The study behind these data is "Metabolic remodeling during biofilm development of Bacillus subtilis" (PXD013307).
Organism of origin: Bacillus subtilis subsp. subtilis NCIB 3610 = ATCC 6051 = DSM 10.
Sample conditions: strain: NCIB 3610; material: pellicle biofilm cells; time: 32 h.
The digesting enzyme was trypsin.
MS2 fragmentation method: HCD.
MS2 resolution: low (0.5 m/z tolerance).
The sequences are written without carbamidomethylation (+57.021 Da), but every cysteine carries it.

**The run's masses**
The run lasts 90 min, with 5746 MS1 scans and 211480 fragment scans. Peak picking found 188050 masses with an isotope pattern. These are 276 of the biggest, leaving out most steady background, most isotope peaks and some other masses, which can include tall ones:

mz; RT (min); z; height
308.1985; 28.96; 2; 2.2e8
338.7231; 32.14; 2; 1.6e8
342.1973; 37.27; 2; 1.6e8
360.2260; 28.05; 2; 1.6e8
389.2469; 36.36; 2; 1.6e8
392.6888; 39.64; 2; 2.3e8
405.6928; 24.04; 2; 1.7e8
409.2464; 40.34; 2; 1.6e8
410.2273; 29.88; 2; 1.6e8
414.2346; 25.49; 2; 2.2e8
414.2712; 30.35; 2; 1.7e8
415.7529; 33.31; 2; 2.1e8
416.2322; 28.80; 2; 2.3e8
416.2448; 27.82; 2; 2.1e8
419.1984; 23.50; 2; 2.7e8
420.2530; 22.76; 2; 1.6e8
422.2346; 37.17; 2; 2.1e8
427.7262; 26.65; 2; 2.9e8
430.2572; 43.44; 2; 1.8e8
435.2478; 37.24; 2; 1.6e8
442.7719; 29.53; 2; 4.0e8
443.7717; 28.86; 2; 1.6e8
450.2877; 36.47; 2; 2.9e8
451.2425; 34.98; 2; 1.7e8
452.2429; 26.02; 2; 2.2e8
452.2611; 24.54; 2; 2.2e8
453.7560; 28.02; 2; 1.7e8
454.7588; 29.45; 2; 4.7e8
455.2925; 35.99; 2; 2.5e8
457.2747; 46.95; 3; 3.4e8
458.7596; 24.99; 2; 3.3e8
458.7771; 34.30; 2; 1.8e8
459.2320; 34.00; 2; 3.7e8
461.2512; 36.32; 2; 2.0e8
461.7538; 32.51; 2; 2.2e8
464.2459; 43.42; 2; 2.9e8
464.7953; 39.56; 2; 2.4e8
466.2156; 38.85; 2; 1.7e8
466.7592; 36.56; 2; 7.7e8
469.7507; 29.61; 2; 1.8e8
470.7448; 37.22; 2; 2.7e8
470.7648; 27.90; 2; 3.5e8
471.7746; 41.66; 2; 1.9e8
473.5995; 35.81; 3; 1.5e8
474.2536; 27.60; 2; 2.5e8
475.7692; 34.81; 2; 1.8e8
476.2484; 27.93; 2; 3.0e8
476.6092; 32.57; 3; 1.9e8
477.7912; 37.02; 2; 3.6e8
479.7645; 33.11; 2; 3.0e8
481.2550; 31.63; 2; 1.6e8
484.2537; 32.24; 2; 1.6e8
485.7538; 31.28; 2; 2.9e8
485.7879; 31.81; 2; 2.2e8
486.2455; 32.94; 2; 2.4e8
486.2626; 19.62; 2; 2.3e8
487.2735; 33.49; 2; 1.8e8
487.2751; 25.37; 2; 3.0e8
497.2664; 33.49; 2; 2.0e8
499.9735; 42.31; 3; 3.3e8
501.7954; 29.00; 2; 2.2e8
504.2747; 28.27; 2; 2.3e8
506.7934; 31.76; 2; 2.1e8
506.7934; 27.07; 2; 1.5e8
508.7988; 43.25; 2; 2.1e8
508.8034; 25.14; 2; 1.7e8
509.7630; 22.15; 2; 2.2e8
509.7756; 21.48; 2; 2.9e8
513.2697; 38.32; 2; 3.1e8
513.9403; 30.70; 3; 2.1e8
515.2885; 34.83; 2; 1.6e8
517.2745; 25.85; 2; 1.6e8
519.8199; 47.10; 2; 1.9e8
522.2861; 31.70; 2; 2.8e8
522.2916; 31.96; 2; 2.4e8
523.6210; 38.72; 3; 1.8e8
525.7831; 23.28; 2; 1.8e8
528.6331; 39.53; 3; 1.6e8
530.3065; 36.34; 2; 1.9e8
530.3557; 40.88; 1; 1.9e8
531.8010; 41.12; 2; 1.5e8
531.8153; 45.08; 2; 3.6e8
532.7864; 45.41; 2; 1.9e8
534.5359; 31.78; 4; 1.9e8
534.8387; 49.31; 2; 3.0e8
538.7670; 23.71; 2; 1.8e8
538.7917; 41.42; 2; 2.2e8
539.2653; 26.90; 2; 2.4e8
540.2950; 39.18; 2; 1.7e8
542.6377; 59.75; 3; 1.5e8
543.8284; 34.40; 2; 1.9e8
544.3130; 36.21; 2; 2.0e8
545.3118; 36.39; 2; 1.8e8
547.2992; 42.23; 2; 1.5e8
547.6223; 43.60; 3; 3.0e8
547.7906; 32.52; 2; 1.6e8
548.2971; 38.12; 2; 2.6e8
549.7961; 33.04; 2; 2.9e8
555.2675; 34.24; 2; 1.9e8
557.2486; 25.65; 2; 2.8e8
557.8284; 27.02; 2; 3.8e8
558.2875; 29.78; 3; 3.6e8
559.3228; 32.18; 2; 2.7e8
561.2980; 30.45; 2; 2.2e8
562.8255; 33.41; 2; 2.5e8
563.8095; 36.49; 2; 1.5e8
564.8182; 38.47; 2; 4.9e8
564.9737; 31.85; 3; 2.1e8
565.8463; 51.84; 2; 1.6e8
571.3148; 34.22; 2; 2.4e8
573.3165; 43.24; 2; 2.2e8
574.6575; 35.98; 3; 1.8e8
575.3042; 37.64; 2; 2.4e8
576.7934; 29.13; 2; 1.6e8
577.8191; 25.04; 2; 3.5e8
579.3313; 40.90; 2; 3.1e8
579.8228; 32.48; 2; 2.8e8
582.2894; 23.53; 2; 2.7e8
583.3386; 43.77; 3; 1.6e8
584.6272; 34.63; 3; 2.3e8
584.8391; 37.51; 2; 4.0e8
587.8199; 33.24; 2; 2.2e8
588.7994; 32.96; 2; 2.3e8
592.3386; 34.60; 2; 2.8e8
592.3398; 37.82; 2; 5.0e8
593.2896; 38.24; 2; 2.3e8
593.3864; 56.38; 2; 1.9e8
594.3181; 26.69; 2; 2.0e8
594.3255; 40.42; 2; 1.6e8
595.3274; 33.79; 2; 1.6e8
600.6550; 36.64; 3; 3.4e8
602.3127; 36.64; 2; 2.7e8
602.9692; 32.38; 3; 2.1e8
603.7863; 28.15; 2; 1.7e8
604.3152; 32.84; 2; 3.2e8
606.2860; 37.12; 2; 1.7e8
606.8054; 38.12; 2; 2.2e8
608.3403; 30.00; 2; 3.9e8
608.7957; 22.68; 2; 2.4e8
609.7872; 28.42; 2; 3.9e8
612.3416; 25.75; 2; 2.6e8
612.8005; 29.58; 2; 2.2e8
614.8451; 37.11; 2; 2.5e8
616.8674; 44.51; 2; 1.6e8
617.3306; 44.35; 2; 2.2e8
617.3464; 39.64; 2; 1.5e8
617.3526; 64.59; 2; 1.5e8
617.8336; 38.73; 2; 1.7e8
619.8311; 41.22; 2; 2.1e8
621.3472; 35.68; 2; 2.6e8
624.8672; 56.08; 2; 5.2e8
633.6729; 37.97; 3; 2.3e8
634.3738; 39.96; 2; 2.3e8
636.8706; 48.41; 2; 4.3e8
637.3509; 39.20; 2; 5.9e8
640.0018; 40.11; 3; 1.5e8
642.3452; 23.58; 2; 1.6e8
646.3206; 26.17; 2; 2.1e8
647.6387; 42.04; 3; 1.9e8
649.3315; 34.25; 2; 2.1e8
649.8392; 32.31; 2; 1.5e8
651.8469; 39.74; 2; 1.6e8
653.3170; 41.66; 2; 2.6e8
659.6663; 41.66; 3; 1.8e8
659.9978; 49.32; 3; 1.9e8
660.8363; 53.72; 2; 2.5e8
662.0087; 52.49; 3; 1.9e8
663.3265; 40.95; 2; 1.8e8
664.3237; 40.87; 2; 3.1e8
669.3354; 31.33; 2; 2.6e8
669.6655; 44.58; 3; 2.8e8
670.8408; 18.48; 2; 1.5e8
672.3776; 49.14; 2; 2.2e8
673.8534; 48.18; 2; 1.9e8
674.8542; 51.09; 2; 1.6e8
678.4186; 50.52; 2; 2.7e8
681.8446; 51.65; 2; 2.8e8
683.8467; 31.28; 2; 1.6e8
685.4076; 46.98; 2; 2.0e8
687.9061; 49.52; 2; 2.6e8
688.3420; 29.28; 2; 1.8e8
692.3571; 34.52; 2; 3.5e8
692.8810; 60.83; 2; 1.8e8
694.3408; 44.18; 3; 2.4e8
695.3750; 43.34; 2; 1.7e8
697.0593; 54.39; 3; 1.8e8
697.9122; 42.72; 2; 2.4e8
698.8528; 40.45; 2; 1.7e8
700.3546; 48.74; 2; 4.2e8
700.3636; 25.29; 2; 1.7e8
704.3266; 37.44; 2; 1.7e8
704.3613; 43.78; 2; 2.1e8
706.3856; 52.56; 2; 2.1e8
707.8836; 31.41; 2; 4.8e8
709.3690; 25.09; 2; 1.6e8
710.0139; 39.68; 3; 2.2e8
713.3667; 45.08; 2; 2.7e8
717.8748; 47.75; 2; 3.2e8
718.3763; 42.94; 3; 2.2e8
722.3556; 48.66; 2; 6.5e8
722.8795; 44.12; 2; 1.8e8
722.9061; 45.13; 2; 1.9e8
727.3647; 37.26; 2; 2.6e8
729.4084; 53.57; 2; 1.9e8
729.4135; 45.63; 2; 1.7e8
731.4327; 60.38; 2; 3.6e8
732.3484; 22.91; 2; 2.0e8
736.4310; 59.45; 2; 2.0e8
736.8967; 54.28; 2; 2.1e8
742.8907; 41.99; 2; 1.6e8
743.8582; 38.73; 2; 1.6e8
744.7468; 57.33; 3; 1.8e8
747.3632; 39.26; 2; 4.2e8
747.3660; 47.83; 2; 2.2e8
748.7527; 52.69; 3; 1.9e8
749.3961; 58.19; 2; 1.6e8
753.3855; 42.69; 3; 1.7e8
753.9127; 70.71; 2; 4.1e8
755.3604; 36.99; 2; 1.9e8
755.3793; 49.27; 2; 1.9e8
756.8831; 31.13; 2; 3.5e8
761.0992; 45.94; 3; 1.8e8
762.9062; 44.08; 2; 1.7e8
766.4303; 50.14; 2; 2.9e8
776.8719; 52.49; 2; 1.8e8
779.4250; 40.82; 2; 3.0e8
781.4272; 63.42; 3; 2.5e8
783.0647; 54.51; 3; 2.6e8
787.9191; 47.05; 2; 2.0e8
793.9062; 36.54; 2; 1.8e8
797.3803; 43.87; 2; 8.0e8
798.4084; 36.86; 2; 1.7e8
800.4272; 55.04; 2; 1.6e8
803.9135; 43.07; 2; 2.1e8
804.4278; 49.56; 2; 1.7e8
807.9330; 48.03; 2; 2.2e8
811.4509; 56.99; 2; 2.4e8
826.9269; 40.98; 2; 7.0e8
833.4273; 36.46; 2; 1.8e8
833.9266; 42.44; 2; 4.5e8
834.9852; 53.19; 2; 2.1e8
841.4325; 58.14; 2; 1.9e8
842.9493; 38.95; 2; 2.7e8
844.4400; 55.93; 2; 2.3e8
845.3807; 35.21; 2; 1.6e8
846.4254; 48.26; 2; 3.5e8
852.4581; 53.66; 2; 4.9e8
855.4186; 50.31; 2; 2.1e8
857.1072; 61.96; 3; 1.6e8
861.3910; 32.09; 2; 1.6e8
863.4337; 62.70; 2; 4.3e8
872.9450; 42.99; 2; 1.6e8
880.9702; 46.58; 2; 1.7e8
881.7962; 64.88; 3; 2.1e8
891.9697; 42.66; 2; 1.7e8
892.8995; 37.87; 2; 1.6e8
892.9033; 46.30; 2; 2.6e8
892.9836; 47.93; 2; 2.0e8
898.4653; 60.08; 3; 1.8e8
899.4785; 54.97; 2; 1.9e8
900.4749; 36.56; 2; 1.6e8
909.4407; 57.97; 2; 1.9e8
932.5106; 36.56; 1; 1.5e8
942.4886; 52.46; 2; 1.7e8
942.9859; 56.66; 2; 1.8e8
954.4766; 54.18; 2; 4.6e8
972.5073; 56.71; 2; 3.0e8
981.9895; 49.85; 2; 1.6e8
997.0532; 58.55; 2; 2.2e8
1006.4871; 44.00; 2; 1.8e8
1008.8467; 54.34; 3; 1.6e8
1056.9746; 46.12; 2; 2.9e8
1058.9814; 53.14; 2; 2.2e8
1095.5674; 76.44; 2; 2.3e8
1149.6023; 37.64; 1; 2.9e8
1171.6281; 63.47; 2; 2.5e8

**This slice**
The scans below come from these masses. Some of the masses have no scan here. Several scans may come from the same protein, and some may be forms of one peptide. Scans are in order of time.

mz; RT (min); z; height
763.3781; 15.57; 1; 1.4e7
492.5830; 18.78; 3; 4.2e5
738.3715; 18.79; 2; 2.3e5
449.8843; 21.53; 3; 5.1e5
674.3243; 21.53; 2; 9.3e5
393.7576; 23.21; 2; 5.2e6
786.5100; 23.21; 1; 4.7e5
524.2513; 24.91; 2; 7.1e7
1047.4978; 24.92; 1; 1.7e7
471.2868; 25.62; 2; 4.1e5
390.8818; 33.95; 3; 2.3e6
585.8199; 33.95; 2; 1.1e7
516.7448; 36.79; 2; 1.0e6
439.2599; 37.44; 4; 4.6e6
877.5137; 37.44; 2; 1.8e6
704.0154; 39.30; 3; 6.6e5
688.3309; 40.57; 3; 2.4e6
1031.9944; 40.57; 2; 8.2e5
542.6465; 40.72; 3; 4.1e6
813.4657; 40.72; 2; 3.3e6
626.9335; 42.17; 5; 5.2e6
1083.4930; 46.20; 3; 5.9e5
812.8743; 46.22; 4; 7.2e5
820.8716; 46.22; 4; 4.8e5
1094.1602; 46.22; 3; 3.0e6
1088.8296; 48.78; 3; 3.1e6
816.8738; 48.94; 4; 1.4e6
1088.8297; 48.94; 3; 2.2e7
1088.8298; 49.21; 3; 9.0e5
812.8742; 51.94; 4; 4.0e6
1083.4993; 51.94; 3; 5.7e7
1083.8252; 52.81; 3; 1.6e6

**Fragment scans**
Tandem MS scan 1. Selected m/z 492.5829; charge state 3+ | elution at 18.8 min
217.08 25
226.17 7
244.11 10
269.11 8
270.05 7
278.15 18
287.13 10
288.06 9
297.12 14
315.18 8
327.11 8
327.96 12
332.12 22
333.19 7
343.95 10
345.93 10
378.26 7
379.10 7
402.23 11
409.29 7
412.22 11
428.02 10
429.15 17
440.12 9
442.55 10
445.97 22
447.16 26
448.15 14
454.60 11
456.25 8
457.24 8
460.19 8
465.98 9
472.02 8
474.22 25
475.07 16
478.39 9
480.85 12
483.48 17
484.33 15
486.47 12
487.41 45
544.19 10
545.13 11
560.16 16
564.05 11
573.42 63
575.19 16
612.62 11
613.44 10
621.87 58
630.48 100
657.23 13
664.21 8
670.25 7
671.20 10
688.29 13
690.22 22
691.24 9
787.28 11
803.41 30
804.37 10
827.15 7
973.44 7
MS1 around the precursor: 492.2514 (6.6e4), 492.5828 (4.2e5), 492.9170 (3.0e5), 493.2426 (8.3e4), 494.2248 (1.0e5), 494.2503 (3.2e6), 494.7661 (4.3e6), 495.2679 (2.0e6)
Best match: DTNGDGILDKDGKK, high, 99%
Protein: Oligopeptide-binding protein AppA (appA, P42061)
Assignments: y3 at 332.12, y4 at 447.16, y5 at 575.19, y6 at 690.22, y7 at 803.41, y7^2 at 402.23, y9 at 973.44, y9^2 at 487.41, y11^2 at 573.42, y12^2 at 630.48, b2 at 217.08, b6 at 560.16, y4-H2O at 429.15, y6 iso1 at 691.24, y7 iso1 at 804.37

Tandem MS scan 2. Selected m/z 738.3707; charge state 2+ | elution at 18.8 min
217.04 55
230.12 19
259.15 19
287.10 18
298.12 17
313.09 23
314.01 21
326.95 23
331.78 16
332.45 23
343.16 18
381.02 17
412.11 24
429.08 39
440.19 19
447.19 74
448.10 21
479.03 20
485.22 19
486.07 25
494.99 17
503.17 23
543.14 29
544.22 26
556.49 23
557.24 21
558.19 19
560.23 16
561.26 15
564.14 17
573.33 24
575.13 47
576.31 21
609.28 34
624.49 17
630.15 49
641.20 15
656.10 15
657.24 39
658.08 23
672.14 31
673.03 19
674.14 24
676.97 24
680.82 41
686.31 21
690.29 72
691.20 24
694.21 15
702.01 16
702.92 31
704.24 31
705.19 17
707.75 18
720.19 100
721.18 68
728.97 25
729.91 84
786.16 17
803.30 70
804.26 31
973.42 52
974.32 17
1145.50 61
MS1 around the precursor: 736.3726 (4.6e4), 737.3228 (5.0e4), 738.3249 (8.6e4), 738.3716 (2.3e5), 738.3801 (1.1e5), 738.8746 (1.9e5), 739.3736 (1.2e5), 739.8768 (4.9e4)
The same neutral mass as scan 1, at another charge and at about the same time. Shared peaks include that scan's b6, y4, y5, y6, y7, y9, y11^2 and y12^2.
Best match: DTNGDGILDKDGKK, high, 99%
Protein: Oligopeptide-binding protein AppA (appA, P42061)
Assignments: y4 at 447.19, y5 at 575.13, y6 at 690.29, y7 at 803.30, y9 at 973.42, y11 at 1145.50, y11^2 at 573.33, y12^2 at 630.15, y13^2 at 680.82, b2 at 217.04, b5 at 503.17, b6 at 560.23, b8 at 786.16, b3-H2O at 313.09, b5-NH3 at 486.07, b6-NH3 at 543.14, y4 iso1 at 448.10, y5 iso1 at 576.31, y6 iso1 at 691.20, y7 iso1 at 804.26, y9 iso1 at 974.32

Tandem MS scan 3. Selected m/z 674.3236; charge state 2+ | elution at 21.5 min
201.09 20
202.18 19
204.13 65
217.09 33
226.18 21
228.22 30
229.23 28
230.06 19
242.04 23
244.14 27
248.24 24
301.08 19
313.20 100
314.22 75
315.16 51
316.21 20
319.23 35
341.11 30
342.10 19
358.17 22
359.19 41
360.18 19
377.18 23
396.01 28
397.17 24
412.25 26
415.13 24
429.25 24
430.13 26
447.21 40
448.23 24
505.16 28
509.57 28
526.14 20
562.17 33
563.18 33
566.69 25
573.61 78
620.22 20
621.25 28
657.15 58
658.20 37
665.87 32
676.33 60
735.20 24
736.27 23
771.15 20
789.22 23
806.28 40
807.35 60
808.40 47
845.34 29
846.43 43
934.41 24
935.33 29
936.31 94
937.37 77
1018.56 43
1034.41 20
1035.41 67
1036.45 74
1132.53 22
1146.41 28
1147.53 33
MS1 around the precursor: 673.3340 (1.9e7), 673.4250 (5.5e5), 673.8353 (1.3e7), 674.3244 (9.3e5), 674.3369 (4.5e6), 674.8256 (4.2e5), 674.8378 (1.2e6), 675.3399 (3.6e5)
Relative to scan 2, this peptide measures about 128.09 Da lighter. The peaks in common include scan 2's b2. Shifted by that mass: scan 2's y4 to 319.23 (y3 here), y5 to 447.21 (y4 here), y6 to 562.17 (y5 here), y9 to 845.34 (y8 here).
Best match: DTNGDGILDKDGK, high, 99%
Protein: Oligopeptide-binding protein AppA (appA, P42061)
Assignments: y2 at 204.13, y3 at 319.23, y4 at 447.21, y5 at 562.17, y8 at 845.34, b2 at 217.09, y4-H2O at 429.25, b3-H2O at 313.20

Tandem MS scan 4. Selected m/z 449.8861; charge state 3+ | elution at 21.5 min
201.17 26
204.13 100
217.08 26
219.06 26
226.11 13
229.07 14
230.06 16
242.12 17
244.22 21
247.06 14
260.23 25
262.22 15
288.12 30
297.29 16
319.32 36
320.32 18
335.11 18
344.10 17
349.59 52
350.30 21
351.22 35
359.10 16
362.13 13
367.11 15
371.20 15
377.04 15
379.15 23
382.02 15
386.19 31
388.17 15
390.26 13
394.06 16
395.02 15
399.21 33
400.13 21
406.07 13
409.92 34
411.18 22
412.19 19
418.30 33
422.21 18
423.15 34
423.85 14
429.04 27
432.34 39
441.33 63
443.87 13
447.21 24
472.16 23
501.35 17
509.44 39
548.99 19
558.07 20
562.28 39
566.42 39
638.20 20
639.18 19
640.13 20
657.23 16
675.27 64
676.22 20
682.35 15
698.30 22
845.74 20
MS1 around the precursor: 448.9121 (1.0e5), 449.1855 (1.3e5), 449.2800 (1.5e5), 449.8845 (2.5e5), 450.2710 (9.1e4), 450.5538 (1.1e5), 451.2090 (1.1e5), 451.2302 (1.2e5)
Same neutral mass as scan 3, at another charge and at about the same time. Recurring here: scan 3's b2, y2, y3, y4 and y5.
Best match: DTNGDGILDKDGK, high, 99%
Protein: Oligopeptide-binding protein AppA (appA, P42061)
Assignments: y2 at 204.13, y3 at 319.32, y4 at 447.21, y5 at 562.28, y6 at 675.27, y8^2 at 423.15, y10^2 at 509.44, y11^2 at 566.42, b2 at 217.08, b4 at 388.17, y6 iso1 at 676.22

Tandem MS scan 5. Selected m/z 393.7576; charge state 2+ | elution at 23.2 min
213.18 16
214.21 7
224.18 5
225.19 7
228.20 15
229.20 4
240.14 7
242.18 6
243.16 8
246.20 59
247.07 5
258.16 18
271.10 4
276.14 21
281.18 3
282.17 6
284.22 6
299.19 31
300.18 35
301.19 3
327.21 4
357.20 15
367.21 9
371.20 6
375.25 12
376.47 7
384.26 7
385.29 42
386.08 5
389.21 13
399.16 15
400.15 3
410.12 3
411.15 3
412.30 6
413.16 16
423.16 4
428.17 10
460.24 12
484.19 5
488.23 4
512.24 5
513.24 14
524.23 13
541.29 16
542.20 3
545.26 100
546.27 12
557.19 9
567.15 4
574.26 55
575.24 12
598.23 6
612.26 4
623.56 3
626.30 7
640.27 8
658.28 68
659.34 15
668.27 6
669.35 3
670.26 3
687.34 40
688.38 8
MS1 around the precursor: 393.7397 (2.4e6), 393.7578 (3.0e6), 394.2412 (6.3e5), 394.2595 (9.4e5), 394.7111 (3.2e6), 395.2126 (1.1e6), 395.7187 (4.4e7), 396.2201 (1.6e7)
Best match: KIGIEVK, high, 99%
Protein: Oligopeptide-binding protein AppA (appA, P42061)
Assignments: y2 at 246.20, y3 at 375.25, y4 at 488.23, y5 at 545.26, y6 at 658.28, b2 at 242.18, b3 at 299.19, b4 at 412.30, b5 at 541.29, y2-H2O at 228.20, y3-H2O at 357.20, b2-H2O at 224.18, b2-NH3 at 225.19, b3-H2O at 281.18, b3-NH3 at 282.17, b5-NH3 at 524.23, b5 iso1 at 542.20, y5 iso1 at 546.27, y6 iso1 at 659.34

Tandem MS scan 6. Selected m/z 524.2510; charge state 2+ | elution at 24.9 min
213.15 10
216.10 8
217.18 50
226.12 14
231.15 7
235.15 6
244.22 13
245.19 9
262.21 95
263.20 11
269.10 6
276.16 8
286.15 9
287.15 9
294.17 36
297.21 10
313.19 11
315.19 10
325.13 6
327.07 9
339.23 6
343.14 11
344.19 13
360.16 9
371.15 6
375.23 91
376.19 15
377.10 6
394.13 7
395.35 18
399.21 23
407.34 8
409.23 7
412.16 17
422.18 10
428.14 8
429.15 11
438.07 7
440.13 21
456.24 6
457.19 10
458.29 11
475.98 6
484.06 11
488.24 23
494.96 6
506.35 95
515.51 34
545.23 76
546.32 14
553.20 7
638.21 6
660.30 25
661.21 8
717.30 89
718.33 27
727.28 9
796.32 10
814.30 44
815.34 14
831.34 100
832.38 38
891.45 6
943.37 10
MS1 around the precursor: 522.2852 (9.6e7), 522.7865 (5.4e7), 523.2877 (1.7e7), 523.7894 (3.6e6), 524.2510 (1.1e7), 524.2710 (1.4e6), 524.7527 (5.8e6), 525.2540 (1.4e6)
Relative to scan 3, this peptide measures about 300.15 Da lighter. The peaks in common include scan 3's b2. Shifted by that mass: that scan's y5 to 262.21 (y2 here), y8 to 545.23 (y5 here).
Best match: DTNGDGILDK, high, 99%
Protein: Oligopeptide-binding protein AppA (appA, P42061)
Assignments: y2 at 262.21, y3 at 375.23, y4 at 488.24, y5 at 545.23, y6 at 660.30, y7 at 717.30, y8 at 831.34, b2 at 217.18, y8-NH3 at 814.30, b4-NH3 at 371.15, a4 at 360.16, parent-H2O^2 at 515.51, y3 iso1 at 376.19, y5 iso1 at 546.32, y6 iso1 at 661.21, y7 iso1 at 718.33, y8-NH3 iso1 at 815.34, y8 iso1 at 832.38

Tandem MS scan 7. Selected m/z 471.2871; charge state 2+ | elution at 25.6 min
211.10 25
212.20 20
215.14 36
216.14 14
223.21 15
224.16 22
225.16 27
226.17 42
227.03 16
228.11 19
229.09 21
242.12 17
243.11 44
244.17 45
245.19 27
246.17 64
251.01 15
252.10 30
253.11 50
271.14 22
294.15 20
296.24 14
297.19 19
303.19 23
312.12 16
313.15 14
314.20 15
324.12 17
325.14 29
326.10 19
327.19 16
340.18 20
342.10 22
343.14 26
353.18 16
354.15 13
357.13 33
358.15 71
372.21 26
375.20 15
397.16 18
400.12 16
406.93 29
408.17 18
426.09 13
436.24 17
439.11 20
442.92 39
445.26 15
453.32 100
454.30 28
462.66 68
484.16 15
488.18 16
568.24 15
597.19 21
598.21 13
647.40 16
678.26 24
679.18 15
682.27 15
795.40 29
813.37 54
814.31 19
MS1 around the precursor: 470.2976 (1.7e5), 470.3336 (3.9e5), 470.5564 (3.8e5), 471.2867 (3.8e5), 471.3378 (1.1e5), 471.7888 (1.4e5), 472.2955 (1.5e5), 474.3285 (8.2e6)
Best match: IPDTAVVVK, very low, 30%; KLLM(ox)HRK, very low, 10%; none of these, low, 60%
Protein: Lipoprotein (QL281_07495, A0AAQ3EY57), if the peptide is right
Assignments, assuming the first: y2 at 246.17, b2 at 211.10, b6 at 597.19, b8 at 795.40, y2-H2O at 228.11, b7-H2O at 678.26, parent-H2O^2 at 462.66

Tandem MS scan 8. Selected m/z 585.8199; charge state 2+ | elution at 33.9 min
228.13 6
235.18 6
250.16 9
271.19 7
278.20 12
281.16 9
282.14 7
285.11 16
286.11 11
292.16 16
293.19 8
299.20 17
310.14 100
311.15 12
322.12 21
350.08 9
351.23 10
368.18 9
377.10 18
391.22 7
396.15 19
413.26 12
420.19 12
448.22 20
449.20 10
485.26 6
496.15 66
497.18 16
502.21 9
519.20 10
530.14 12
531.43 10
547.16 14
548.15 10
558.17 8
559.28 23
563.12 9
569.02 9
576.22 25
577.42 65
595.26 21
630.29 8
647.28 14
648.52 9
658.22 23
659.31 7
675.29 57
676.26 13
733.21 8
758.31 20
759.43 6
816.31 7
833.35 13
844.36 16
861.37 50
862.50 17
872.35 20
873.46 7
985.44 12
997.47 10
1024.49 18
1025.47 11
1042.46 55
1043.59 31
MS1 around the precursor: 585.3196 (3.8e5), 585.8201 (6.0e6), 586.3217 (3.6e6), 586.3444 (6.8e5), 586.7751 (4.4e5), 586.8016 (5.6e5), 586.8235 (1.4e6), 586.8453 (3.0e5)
Best match: KGLNYVWYK, high, 99%
Protein: Oligopeptide-binding protein AppA (appA, P42061)
Assignments: y2 at 310.14, y3 at 496.15, y4 at 595.26, y5 at 758.31, y6 at 872.35, y7 at 985.44, y8 at 1042.46, b3 at 299.20, b4 at 413.26, b5 at 576.22, b6 at 675.29, b7 at 861.37, b8 at 1024.49, y2-H2O at 292.16, b3-H2O at 281.16, b4-NH3 at 396.15, b5-H2O at 558.17, b5-NH3 at 559.28, b6-NH3 at 658.22, b7-NH3 at 844.36, a3 at 271.19, a6 at 647.28, a7 at 833.35, y3 iso1 at 497.18, b6-NH3 iso1 at 659.31, b6 iso1 at 676.26, y5 iso1 at 759.43, b7 iso1 at 862.50, y6 iso1 at 873.46, y8 iso1 at 1043.59

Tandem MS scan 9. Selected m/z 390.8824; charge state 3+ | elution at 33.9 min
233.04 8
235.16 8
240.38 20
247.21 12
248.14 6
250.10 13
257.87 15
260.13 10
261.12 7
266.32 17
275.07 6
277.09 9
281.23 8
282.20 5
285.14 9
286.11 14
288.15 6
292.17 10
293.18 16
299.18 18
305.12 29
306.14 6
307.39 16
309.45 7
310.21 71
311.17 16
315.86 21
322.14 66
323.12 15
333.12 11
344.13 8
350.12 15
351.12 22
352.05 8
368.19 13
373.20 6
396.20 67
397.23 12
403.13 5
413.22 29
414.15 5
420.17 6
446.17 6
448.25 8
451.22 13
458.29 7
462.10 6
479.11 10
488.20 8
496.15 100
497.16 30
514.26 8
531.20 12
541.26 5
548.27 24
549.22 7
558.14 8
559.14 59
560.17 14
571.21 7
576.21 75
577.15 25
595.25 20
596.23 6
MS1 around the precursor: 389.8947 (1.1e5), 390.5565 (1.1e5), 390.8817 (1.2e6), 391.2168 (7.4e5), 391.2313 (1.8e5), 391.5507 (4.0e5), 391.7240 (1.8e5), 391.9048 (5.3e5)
The same neutral mass as scan 8, in a different charge state and at about the same time. Recurring here: scan 8's b3, b4, b5, y2, y3 and y4.
Best match: KGLNYVWYK, high, 98%
Protein: Oligopeptide-binding protein AppA (appA, P42061)
Assignments: y2 at 310.21, y3 at 496.15, y4 at 595.25, b3 at 299.18, b4 at 413.22, b5 at 576.21, y2-H2O at 292.17, b4 iso1 at 414.15, y3 iso1 at 497.16, b5 iso1 at 577.15, y4 iso1 at 596.23

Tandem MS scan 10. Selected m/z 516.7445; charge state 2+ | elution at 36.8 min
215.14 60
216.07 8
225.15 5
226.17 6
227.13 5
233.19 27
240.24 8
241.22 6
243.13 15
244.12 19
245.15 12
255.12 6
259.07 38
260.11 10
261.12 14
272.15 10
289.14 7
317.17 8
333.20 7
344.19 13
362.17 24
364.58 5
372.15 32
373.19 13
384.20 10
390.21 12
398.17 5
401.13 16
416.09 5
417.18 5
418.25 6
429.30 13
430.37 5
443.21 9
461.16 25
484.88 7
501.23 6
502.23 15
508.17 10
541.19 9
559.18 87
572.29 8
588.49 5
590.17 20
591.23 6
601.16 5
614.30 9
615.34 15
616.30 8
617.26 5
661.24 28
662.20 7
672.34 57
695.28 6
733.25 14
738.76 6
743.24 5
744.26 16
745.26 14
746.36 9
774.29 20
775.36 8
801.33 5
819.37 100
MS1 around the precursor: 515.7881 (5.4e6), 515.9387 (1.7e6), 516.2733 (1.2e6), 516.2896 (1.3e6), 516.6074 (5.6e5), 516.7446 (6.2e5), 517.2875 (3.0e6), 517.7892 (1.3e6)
Best match: (pyro)-QM(ox)LAEAGWK, high, 99%
Protein: Oligopeptide-binding protein AppA (appA, P42061)
Assignments: y2 at 333.20, y3 at 390.21, y4 at 461.16, y5 at 590.17, y6 at 661.24, y7 at 774.29, b2 at 259.07, b4 at 443.21, a3 at 344.19, b3 or y3-H2O at 372.15, y5 iso1 at 591.23, y6 iso1 at 662.20, y7 iso1 at 775.36

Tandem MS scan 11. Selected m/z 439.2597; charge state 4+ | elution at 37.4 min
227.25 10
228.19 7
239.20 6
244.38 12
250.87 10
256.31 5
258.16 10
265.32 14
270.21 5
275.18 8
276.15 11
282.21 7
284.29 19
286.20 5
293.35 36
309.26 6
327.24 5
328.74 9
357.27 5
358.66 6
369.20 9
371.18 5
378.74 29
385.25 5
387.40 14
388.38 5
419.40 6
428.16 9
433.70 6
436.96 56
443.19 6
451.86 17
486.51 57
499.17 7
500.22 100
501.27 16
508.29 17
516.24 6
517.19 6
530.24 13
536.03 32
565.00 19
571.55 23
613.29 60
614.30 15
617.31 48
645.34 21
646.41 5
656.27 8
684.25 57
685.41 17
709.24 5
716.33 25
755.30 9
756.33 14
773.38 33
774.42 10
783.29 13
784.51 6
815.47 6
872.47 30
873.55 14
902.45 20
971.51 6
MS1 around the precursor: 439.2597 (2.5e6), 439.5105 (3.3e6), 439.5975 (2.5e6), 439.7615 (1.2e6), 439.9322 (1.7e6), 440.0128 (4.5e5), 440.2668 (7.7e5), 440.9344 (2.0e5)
Best match: VREDIAVVVQEQLKK, high, 99%
Protein: Oligopeptide-binding protein AppA (appA, P42061)
Assignments: y2 at 275.18, y4 at 516.24, y5 at 645.34, y6 at 773.38, y6^2 at 387.40, y7 at 872.47, y7^2 at 436.96, y8 at 971.51, y8^2 at 486.51, y9^2 at 536.03, y10^2 at 571.55, b3 at 385.25, b4 at 500.22, b4^2 at 250.87, b5 at 613.29, b7 at 783.29, y2-NH3 at 258.16, y3-NH3 at 371.18, b2-NH3 at 239.20, a3 at 357.27, b6 or b12^2 at 684.25, b4 iso1 at 501.27, b5 iso1 at 614.30, y5 iso1 at 646.41, y6 iso1 at 774.42, y7 iso1 at 873.55

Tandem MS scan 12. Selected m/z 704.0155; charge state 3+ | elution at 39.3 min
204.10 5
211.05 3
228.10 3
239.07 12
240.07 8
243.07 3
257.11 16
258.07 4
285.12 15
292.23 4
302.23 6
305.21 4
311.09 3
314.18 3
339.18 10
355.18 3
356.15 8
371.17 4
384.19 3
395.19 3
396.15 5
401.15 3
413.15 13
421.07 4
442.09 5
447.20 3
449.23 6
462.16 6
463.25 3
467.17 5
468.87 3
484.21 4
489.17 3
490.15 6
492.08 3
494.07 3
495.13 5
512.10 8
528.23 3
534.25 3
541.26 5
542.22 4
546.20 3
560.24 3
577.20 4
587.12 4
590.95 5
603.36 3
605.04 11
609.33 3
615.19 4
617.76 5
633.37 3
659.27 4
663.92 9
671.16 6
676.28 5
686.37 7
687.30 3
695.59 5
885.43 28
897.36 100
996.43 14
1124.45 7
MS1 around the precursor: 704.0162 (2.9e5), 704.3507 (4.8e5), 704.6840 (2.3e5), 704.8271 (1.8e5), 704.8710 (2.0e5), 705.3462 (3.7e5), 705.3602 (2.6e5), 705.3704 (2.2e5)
Best match: not identified

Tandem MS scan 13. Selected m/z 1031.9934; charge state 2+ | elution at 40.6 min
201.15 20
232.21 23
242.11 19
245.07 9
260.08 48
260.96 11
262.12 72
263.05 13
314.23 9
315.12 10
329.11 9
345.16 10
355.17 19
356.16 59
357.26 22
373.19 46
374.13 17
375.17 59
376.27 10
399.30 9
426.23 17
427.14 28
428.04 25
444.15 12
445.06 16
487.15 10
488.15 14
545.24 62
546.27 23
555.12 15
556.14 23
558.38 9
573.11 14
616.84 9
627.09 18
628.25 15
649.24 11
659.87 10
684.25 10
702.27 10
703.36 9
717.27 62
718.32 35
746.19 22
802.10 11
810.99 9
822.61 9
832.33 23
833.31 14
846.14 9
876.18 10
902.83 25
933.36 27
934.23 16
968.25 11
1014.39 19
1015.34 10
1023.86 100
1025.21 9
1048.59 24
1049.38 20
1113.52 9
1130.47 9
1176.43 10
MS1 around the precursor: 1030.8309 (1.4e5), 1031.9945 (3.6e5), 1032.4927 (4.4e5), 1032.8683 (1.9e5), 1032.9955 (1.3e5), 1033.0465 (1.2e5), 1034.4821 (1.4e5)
Compared with scan 6, this peptide measures about 1015.48 Da heavier. Recurring here: that scan's y2, y3, y4, y5 and y7.
Best match: QMLAEAGWKDTN(deam)GDGILDK, fairly high, 95%
Protein: Oligopeptide-binding protein AppA (appA, P42061)
Assignments: y2 at 262.12, y3 at 375.17, y4 at 488.15, y5 at 545.24, y7 at 717.27, y8 at 832.33, y9 at 933.36, y11 at 1176.43, b2 at 260.08, b3 at 373.19, b4 at 444.15, b5 at 573.11, b10 at 1130.47, y2-NH3 at 245.07, b2-H2O at 242.11, b3-H2O at 355.17, b3-NH3 at 356.16, b4-H2O at 426.23, b4-NH3 at 427.14, b5-H2O at 555.12, b5-NH3 at 556.14, b7-NH3 at 684.25, b10-NH3 at 1113.52, a3 at 345.16, parent-NH3^2 at 1023.86, y3 iso1 at 376.27, y5 iso1 at 546.27, y7 iso1 at 718.32, y8 iso1 at 833.31, y9 iso1 at 934.23

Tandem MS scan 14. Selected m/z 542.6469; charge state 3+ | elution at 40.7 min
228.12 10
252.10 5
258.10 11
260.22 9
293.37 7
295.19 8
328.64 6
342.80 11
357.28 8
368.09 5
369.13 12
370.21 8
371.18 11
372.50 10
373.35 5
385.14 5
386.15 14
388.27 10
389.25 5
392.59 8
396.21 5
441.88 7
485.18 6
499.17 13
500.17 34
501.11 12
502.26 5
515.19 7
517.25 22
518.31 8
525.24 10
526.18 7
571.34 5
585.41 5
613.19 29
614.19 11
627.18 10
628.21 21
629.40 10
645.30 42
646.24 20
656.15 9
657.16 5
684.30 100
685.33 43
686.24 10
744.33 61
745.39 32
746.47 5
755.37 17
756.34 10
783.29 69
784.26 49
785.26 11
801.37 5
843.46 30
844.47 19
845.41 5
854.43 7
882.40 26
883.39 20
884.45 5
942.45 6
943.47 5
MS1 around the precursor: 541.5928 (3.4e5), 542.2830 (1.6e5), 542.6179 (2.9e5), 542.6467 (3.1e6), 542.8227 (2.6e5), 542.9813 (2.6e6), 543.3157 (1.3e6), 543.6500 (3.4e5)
Compared with scan 11, this peptide measures about 128.09 Da lighter. Shared peaks include that scan's b3, b4, b5 and b7. Shifted by that mass: that scan's y4 to 388.27 (y3 here), y5 to 517.25 (y4 here), y6 to 645.30 (y5 here), y7 to 744.33 (y6 here), y8 to 843.46 (y7 here).
Best match: VREDIAVVVQEQLK, high, 99%
Protein: Oligopeptide-binding protein AppA (appA, P42061)
Assignments: y2 at 260.22, y3 at 388.27, y4 at 517.25, y5 at 645.30, y6 at 744.33, y7 at 843.46, y8 at 942.45, b3 at 385.14, b4 at 500.17, b5 at 613.19, b6 at 684.30, b6^2 at 342.80, b7 at 783.29, b8 at 882.40, b8^2 at 441.88, y3-NH3 at 371.18, y4-H2O at 499.17, y5-NH3 at 628.21, b3-NH3 at 368.09, a2 at 228.12, b4 iso1 at 501.11, y4 iso1 at 518.31, b5 iso1 at 614.19, y5-NH3 iso1 at 629.40, y5 iso1 at 646.24, b6 iso1 at 685.33, y6 iso1 at 745.39, y7 iso1 at 844.47

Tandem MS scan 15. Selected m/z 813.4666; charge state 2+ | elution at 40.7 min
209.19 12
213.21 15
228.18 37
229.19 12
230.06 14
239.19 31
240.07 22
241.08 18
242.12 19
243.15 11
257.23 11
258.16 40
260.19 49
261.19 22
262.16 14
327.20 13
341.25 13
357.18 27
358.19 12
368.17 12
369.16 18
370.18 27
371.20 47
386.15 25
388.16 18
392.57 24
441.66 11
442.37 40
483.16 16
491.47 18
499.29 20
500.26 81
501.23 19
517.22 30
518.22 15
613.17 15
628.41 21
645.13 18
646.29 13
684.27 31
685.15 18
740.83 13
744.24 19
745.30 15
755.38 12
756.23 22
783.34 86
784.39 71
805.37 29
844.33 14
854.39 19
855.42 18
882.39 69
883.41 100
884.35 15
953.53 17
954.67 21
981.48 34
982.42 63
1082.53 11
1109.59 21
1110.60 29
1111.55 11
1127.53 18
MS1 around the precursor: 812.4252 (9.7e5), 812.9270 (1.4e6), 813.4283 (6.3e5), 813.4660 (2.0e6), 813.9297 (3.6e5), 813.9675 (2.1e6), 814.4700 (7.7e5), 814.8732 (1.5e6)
Same neutral mass as scan 14, in a different charge state and at about the same time. Recurring here: scan 14's b6, b7, b8, y2, y3, y4, y5 and y6.
Best match: VREDIAVVVQEQLK, high, 99%
Protein: Oligopeptide-binding protein AppA (appA, P42061)
Assignments: y2 at 260.19, y3 at 388.16, y4 at 517.22, y5 at 645.13, y6 at 744.24, b4 at 500.26, b5 at 613.17, b6 at 684.27, b7 at 783.34, b8 at 882.39, b9 at 981.48, b10 at 1109.59, y2-H2O at 242.12, y3-H2O at 370.18, b3-NH3 at 368.17, b4-NH3 at 483.16, a2 at 228.18, a3 at 357.18, a8 at 854.39, a9 at 953.53, b4 iso1 at 501.23

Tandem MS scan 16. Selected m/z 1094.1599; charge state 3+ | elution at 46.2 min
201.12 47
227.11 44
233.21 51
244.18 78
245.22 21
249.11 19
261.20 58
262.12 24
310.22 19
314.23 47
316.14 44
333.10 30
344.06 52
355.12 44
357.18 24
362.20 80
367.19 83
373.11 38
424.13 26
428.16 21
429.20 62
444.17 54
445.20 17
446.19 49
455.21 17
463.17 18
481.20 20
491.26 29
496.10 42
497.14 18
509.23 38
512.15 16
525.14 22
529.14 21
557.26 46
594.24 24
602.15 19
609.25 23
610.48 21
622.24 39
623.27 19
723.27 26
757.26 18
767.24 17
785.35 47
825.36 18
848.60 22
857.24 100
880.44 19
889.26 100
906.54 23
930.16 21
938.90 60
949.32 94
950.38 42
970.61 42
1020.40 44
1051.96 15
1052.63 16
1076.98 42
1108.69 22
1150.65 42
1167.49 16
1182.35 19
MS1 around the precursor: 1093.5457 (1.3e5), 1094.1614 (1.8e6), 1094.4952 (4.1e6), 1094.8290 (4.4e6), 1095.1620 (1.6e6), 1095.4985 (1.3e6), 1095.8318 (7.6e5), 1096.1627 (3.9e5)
Best match: IAEDQPYTFLYYPNNHM(ox)AM(ox)PENLEGYK, high, 99%
Protein: Oligopeptide-binding protein AppA (appA, P42061)
Assignments: y2 at 310.22, y3 at 367.19, y4 at 496.10, y5 at 609.25, y6 at 723.27, y6^2 at 362.20, y8 at 949.32, y10 at 1167.49, y15^2 at 889.26, y16^2 at 970.61, y17^2 at 1051.96, y18^2 at 1108.69, y19^2 at 1182.35, b3 at 314.23, b4 at 429.20, b5 at 557.26, b15-H2O^2 at 906.54, y4 iso1 at 497.14, y8 iso1 at 950.38

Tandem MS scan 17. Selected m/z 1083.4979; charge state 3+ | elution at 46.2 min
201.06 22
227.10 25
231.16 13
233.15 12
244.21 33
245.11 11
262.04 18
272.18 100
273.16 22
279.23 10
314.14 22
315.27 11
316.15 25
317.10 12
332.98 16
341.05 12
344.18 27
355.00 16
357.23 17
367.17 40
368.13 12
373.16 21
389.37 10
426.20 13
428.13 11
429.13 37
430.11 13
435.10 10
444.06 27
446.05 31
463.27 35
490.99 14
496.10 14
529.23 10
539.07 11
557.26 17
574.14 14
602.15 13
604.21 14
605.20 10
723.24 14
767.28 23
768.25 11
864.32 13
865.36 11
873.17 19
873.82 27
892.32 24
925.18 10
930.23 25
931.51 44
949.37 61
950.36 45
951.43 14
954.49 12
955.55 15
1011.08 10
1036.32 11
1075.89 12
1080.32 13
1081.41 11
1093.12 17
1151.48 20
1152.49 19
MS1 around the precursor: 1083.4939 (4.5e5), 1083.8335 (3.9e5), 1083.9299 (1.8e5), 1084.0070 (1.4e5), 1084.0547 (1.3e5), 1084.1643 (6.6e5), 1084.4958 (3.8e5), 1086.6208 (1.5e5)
Against scan 16, the neutral mass is about 31.99 Da lighter. Shared peaks include that scan's b3, b4, b5, y3, y4, y6 and y8. Shifted by that mass, divided by the ion's charge: scan 16's y15^2 to 873.17, y16^2 to 954.49.
Best match: IAEDQPYTFLYYPNNHMAMPENLEGYK, high, 99%
Protein: Oligopeptide-binding protein AppA (appA, P42061)
Assignments: y3 at 367.17, y4 at 496.10, y6 at 723.24, y8 at 949.37, y9 at 1080.32, y10 at 1151.48, y13^2 at 767.28, y15^2 at 873.17, y16^2 at 954.49, b3 at 314.14, b4 at 429.13, b5 at 557.26, b18-H2O^2 at 1075.89, a5 at 529.23, y3 iso1 at 368.13, b4 iso1 at 430.11, y8 iso1 at 950.36, y9 iso1 at 1081.41

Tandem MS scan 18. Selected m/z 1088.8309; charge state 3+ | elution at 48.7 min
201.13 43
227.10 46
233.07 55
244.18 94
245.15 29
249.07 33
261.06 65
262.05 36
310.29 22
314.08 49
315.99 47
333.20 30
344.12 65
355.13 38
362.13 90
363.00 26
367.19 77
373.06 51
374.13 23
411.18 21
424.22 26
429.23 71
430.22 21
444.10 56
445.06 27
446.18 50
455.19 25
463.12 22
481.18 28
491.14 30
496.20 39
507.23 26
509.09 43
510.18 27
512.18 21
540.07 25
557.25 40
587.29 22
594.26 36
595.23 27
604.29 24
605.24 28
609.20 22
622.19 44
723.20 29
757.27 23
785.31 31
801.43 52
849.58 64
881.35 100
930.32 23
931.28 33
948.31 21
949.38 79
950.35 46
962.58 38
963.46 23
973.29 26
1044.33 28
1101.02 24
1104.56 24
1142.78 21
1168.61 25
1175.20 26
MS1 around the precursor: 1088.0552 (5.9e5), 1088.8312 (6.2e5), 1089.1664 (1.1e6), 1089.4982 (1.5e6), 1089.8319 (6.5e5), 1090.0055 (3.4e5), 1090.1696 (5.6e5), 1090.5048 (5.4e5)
Against scan 16, this peptide measures about 15.99 Da lighter. Recurring here: that scan's b5, y2, y3, y4, y5, y6, y6^2 and y8. Shifted by that mass, divided by the ion's charge: that scan's y15^2 to 881.35, y16^2 to 962.58, y17^2 to 1044.33.
Best match: IAEDQPYTFLYYPNNHM(ox)AMPENLEGYK, low, 50%; IAEDQPYTFLYYPNNHMAM(ox)PENLEGYK, low, 40%
Protein: Oligopeptide-binding protein AppA (appA, P42061)
Assignments, assuming the first: y2 at 310.29, y3 at 367.19, y4 at 496.20, y5 at 609.20, y6 at 723.20, y6^2 at 362.13, y8 at 949.38, y15^2 at 881.35, y16^2 at 962.58, y17^2 at 1044.33, b3 at 314.08, b4 at 429.23, b5 at 557.25, b13^2 at 801.43, b4-H2O at 411.18, b14-H2O^2 at 849.58, b4 iso1 at 430.22, y8 iso1 at 950.35

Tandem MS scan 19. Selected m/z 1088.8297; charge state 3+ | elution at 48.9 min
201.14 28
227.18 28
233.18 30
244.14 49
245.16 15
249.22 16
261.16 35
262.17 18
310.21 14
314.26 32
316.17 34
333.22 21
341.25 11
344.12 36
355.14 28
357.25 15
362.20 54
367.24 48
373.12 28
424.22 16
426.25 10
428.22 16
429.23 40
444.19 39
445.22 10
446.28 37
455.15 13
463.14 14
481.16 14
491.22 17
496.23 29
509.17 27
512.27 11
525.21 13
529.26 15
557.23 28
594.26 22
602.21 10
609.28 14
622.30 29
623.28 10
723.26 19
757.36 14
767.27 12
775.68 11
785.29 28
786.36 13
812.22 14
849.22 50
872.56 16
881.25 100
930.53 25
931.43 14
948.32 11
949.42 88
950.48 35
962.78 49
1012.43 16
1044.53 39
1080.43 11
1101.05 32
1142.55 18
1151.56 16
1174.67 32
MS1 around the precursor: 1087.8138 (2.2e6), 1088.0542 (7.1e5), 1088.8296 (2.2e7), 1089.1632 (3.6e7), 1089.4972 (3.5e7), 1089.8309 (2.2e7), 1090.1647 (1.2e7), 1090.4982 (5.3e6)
Against scan 16, the neutral mass is about 15.99 Da lighter. The peaks in common include scan 16's b5, y2, y3, y4, y5, y6, y6^2 and y8. Moved by the same mass, divided by the ion's charge: that scan's y10 to 1151.56, y15^2 to 881.25, y16^2 to 962.78.
Best match: IAEDQPYTFLYYPNNHM(ox)AMPENLEGYK, high, 98%
Protein: Oligopeptide-binding protein AppA (appA, P42061)
Assignments: y2 at 310.21, y3 at 367.24, y4 at 496.23, y5 at 609.28, y6 at 723.26, y6^2 at 362.20, y8 at 949.42, y9 at 1080.43, y10 at 1151.56, y13^2 at 775.68, y15^2 at 881.25, y16^2 at 962.78, b3 at 314.26, b4 at 429.23, b5 at 557.23, a5 at 529.26, y8 iso1 at 950.48

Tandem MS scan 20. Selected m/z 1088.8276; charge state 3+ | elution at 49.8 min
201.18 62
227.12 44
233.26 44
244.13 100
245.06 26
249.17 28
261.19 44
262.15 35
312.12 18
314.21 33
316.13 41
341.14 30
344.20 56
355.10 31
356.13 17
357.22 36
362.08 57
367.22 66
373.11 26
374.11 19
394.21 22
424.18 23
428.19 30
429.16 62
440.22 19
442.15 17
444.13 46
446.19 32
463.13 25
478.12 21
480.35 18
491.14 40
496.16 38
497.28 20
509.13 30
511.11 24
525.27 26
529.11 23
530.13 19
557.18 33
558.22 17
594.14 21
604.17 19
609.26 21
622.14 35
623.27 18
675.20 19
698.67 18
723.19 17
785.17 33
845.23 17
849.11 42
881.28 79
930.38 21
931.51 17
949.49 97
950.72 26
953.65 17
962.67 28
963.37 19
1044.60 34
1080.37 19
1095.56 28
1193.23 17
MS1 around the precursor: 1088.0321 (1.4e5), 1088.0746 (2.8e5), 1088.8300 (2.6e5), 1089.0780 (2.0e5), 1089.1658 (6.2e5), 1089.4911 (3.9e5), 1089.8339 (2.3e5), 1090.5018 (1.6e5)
The same precursor as scan 19. Shared peaks include scan 19's b5, y3, y4, y5, y8, y9, y15^2 and y16^2.
Best match: IAEDQPYTFLYYPNNHM(ox)AMPENLEGYK, medium, 75%; IAEDQPYTFLYYPNNHMAM(ox)PENLEGYK, very low, 15%
Protein: Oligopeptide-binding protein AppA (appA, P42061)
Assignments, assuming the first: y3 at 367.22, y4 at 496.16, y5 at 609.26, y8 at 949.49, y9 at 1080.37, y15^2 at 881.28, y16^2 at 962.67, b3 at 314.21, b4 at 429.16, b5 at 557.18

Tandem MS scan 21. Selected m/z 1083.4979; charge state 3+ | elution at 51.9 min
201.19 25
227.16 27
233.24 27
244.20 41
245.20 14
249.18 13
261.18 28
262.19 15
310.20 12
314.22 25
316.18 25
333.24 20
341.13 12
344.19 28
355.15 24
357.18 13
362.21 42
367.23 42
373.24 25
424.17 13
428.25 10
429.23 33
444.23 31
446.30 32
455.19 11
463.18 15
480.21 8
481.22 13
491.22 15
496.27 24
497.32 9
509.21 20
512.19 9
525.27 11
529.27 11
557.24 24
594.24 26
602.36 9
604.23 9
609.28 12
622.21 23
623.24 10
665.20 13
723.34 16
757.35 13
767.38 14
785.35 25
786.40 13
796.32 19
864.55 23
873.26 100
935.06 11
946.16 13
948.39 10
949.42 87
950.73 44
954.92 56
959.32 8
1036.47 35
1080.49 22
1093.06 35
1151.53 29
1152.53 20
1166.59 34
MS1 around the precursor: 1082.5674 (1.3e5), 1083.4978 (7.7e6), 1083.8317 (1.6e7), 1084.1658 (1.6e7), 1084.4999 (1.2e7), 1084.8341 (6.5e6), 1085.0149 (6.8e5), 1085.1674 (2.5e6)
Same precursor as scan 17, but 6 min later. The peaks in common include scan 17's y4, y6, y8, y9, y10, y13^2, y15^2 and y16^2.
Best match: IAEDQPYTFLYYPNNHMAMPENLEGYK, high, 99%
Protein: Oligopeptide-binding protein AppA (appA, P42061)
Assignments: y2 at 310.20, y3 at 367.23, y4 at 496.27, y5 at 609.28, y6 at 723.34, y6^2 at 362.21, y8 at 949.42, y9 at 1080.49, y10 at 1151.53, y13^2 at 767.38, y13^3 at 512.19, y15^2 at 873.26, y16^2 at 954.92, b3 at 314.22, b4 at 429.23, b5 at 557.24, a5 at 529.27, y4 iso1 at 497.32, y10 iso1 at 1152.53

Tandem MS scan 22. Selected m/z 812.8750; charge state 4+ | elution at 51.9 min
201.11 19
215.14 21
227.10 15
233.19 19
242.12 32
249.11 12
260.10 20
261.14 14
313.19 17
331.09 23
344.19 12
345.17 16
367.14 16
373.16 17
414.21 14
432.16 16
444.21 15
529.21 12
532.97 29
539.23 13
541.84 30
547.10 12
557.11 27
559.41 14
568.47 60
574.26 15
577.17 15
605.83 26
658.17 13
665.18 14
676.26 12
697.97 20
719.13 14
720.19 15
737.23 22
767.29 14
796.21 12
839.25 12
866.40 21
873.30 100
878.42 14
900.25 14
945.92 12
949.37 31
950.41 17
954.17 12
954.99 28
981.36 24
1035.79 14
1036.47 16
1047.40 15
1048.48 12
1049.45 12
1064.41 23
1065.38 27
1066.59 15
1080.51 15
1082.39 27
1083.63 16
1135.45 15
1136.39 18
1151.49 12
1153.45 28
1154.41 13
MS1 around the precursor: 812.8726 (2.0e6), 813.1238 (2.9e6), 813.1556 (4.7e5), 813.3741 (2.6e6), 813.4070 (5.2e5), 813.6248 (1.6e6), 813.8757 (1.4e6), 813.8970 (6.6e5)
The same neutral mass as scan 17, in a different charge state, but 6 min later. The peaks in common include scan 17's b5, y3, y8, y9, y10, y13^2 and y15^2.
Best match: IAEDQPYTFLYYPNNHMAMPENLEGYK, fairly high, 90%
Protein: Oligopeptide-binding protein AppA (appA, P42061)
Assignments: y3 at 367.14, y8 at 949.37, y9 at 1080.51, y10 at 1151.49, y13^2 at 767.29, y15^2 at 873.30, y17^2 at 1035.79, b5 at 557.11, b9 at 1065.38, b5-H2O at 539.23, b8-H2O at 900.25, b9-H2O at 1047.40, y8 iso1 at 950.41, b9-H2O iso1 at 1048.48

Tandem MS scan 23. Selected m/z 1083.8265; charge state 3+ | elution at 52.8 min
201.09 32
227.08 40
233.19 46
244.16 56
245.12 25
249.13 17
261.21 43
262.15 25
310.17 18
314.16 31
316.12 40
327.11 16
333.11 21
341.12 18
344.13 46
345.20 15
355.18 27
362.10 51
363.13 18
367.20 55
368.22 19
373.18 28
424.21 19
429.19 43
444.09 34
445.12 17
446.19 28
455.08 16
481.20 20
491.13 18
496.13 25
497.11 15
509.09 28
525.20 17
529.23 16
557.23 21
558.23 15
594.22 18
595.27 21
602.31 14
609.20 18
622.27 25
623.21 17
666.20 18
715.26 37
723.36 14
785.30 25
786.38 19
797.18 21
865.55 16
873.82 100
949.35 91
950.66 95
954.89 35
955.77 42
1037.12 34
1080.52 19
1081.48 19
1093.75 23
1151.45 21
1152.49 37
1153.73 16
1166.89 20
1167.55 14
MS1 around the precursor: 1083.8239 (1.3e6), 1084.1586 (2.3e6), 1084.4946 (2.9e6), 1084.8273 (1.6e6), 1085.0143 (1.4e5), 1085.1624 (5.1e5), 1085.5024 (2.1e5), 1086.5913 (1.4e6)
Best match: IAEDQPYTFLYYPNN(deam)HMAMPENLEGYK, low, 45%; IAEDQPYTFLYYPN(deam)NHMAMPENLEGYK, low, 40%; IAEDQPYTFLYYPNNHMAMPEN(deam)LEGYK, very low, 5%
Protein: Oligopeptide-binding protein AppA (appA, P42061)
Assignments, assuming the first: y2 at 310.17, y3 at 367.20, y4 at 496.13, y5 at 609.20, y6 at 723.36, y8 at 949.35, y9 at 1080.52, y10 at 1151.45, y15^2 at 873.82, y16^2 at 954.89, y19^2 at 1166.89, b3 at 314.16, b4 at 429.19, b5 at 557.23, a5 at 529.23, y3 iso1 at 368.22

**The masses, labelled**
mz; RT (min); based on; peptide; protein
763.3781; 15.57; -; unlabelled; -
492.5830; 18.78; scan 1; DTNGDGILDKDGKK; appA
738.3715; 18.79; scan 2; DTNGDGILDKDGKK; appA
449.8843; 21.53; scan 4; DTNGDGILDKDGK; appA
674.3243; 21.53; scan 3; DTNGDGILDKDGK; appA
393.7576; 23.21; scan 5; KIGIEVK; appA
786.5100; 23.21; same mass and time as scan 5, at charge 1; KIGIEVK; appA
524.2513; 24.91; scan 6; DTNGDGILDK; appA
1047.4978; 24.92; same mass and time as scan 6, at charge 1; DTNGDGILDK; appA
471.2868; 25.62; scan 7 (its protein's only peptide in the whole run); IPDTAVVVK (only a guess); Lipoprotein (A0AAQ3EY57), if the peptide is right (rests on one peptide)
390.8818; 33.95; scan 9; KGLNYVWYK; appA
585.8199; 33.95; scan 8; KGLNYVWYK; appA
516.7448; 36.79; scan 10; (pyro)-QM(ox)LAEAGWK; appA
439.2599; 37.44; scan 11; VREDIAVVVQEQLKK; appA
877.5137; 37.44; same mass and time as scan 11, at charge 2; VREDIAVVVQEQLKK; appA
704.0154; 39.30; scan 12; unlabelled; -
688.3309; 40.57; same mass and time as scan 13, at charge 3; QMLAEAGWKDTN(deam)GDGILDK; appA
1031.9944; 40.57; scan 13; QMLAEAGWKDTN(deam)GDGILDK; appA
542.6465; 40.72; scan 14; VREDIAVVVQEQLK; appA
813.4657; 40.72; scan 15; VREDIAVVVQEQLK; appA
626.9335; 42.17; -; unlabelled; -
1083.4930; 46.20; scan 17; IAEDQPYTFLYYPNNHMAMPENLEGYK; appA
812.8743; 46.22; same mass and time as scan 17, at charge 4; IAEDQPYTFLYYPNNHMAMPENLEGYK; appA
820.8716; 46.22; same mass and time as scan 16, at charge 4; IAEDQPYTFLYYPNNHM(ox)AM(ox)PENLEGYK; appA
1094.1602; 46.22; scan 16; IAEDQPYTFLYYPNNHM(ox)AM(ox)PENLEGYK; appA
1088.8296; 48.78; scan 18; IAEDQPYTFLYYPNNHM(ox)AMPENLEGYK (site uncertain); appA
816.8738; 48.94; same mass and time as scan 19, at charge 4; IAEDQPYTFLYYPNNHM(ox)AMPENLEGYK; appA
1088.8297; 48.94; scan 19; IAEDQPYTFLYYPNNHM(ox)AMPENLEGYK; appA
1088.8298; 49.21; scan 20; IAEDQPYTFLYYPNNHM(ox)AMPENLEGYK (site uncertain); appA
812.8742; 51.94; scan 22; IAEDQPYTFLYYPNNHMAMPENLEGYK; appA
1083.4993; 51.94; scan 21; IAEDQPYTFLYYPNNHMAMPENLEGYK; appA
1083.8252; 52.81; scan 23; IAEDQPYTFLYYPNN(deam)HMAMPENLEGYK (site uncertain); appA

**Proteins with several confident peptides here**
- Scans 1, 2, 3, 4, 5, 6, 8, 9, 10, 11, 13, 14, 15, 16, 17, 18, 19, 20, 21, 22 and 23: 10 peptides of Oligopeptide-binding protein AppA (appA, P42061). These scans cover residues 360-382, 395-415, 461-469 and 500-526 of its 543 residues.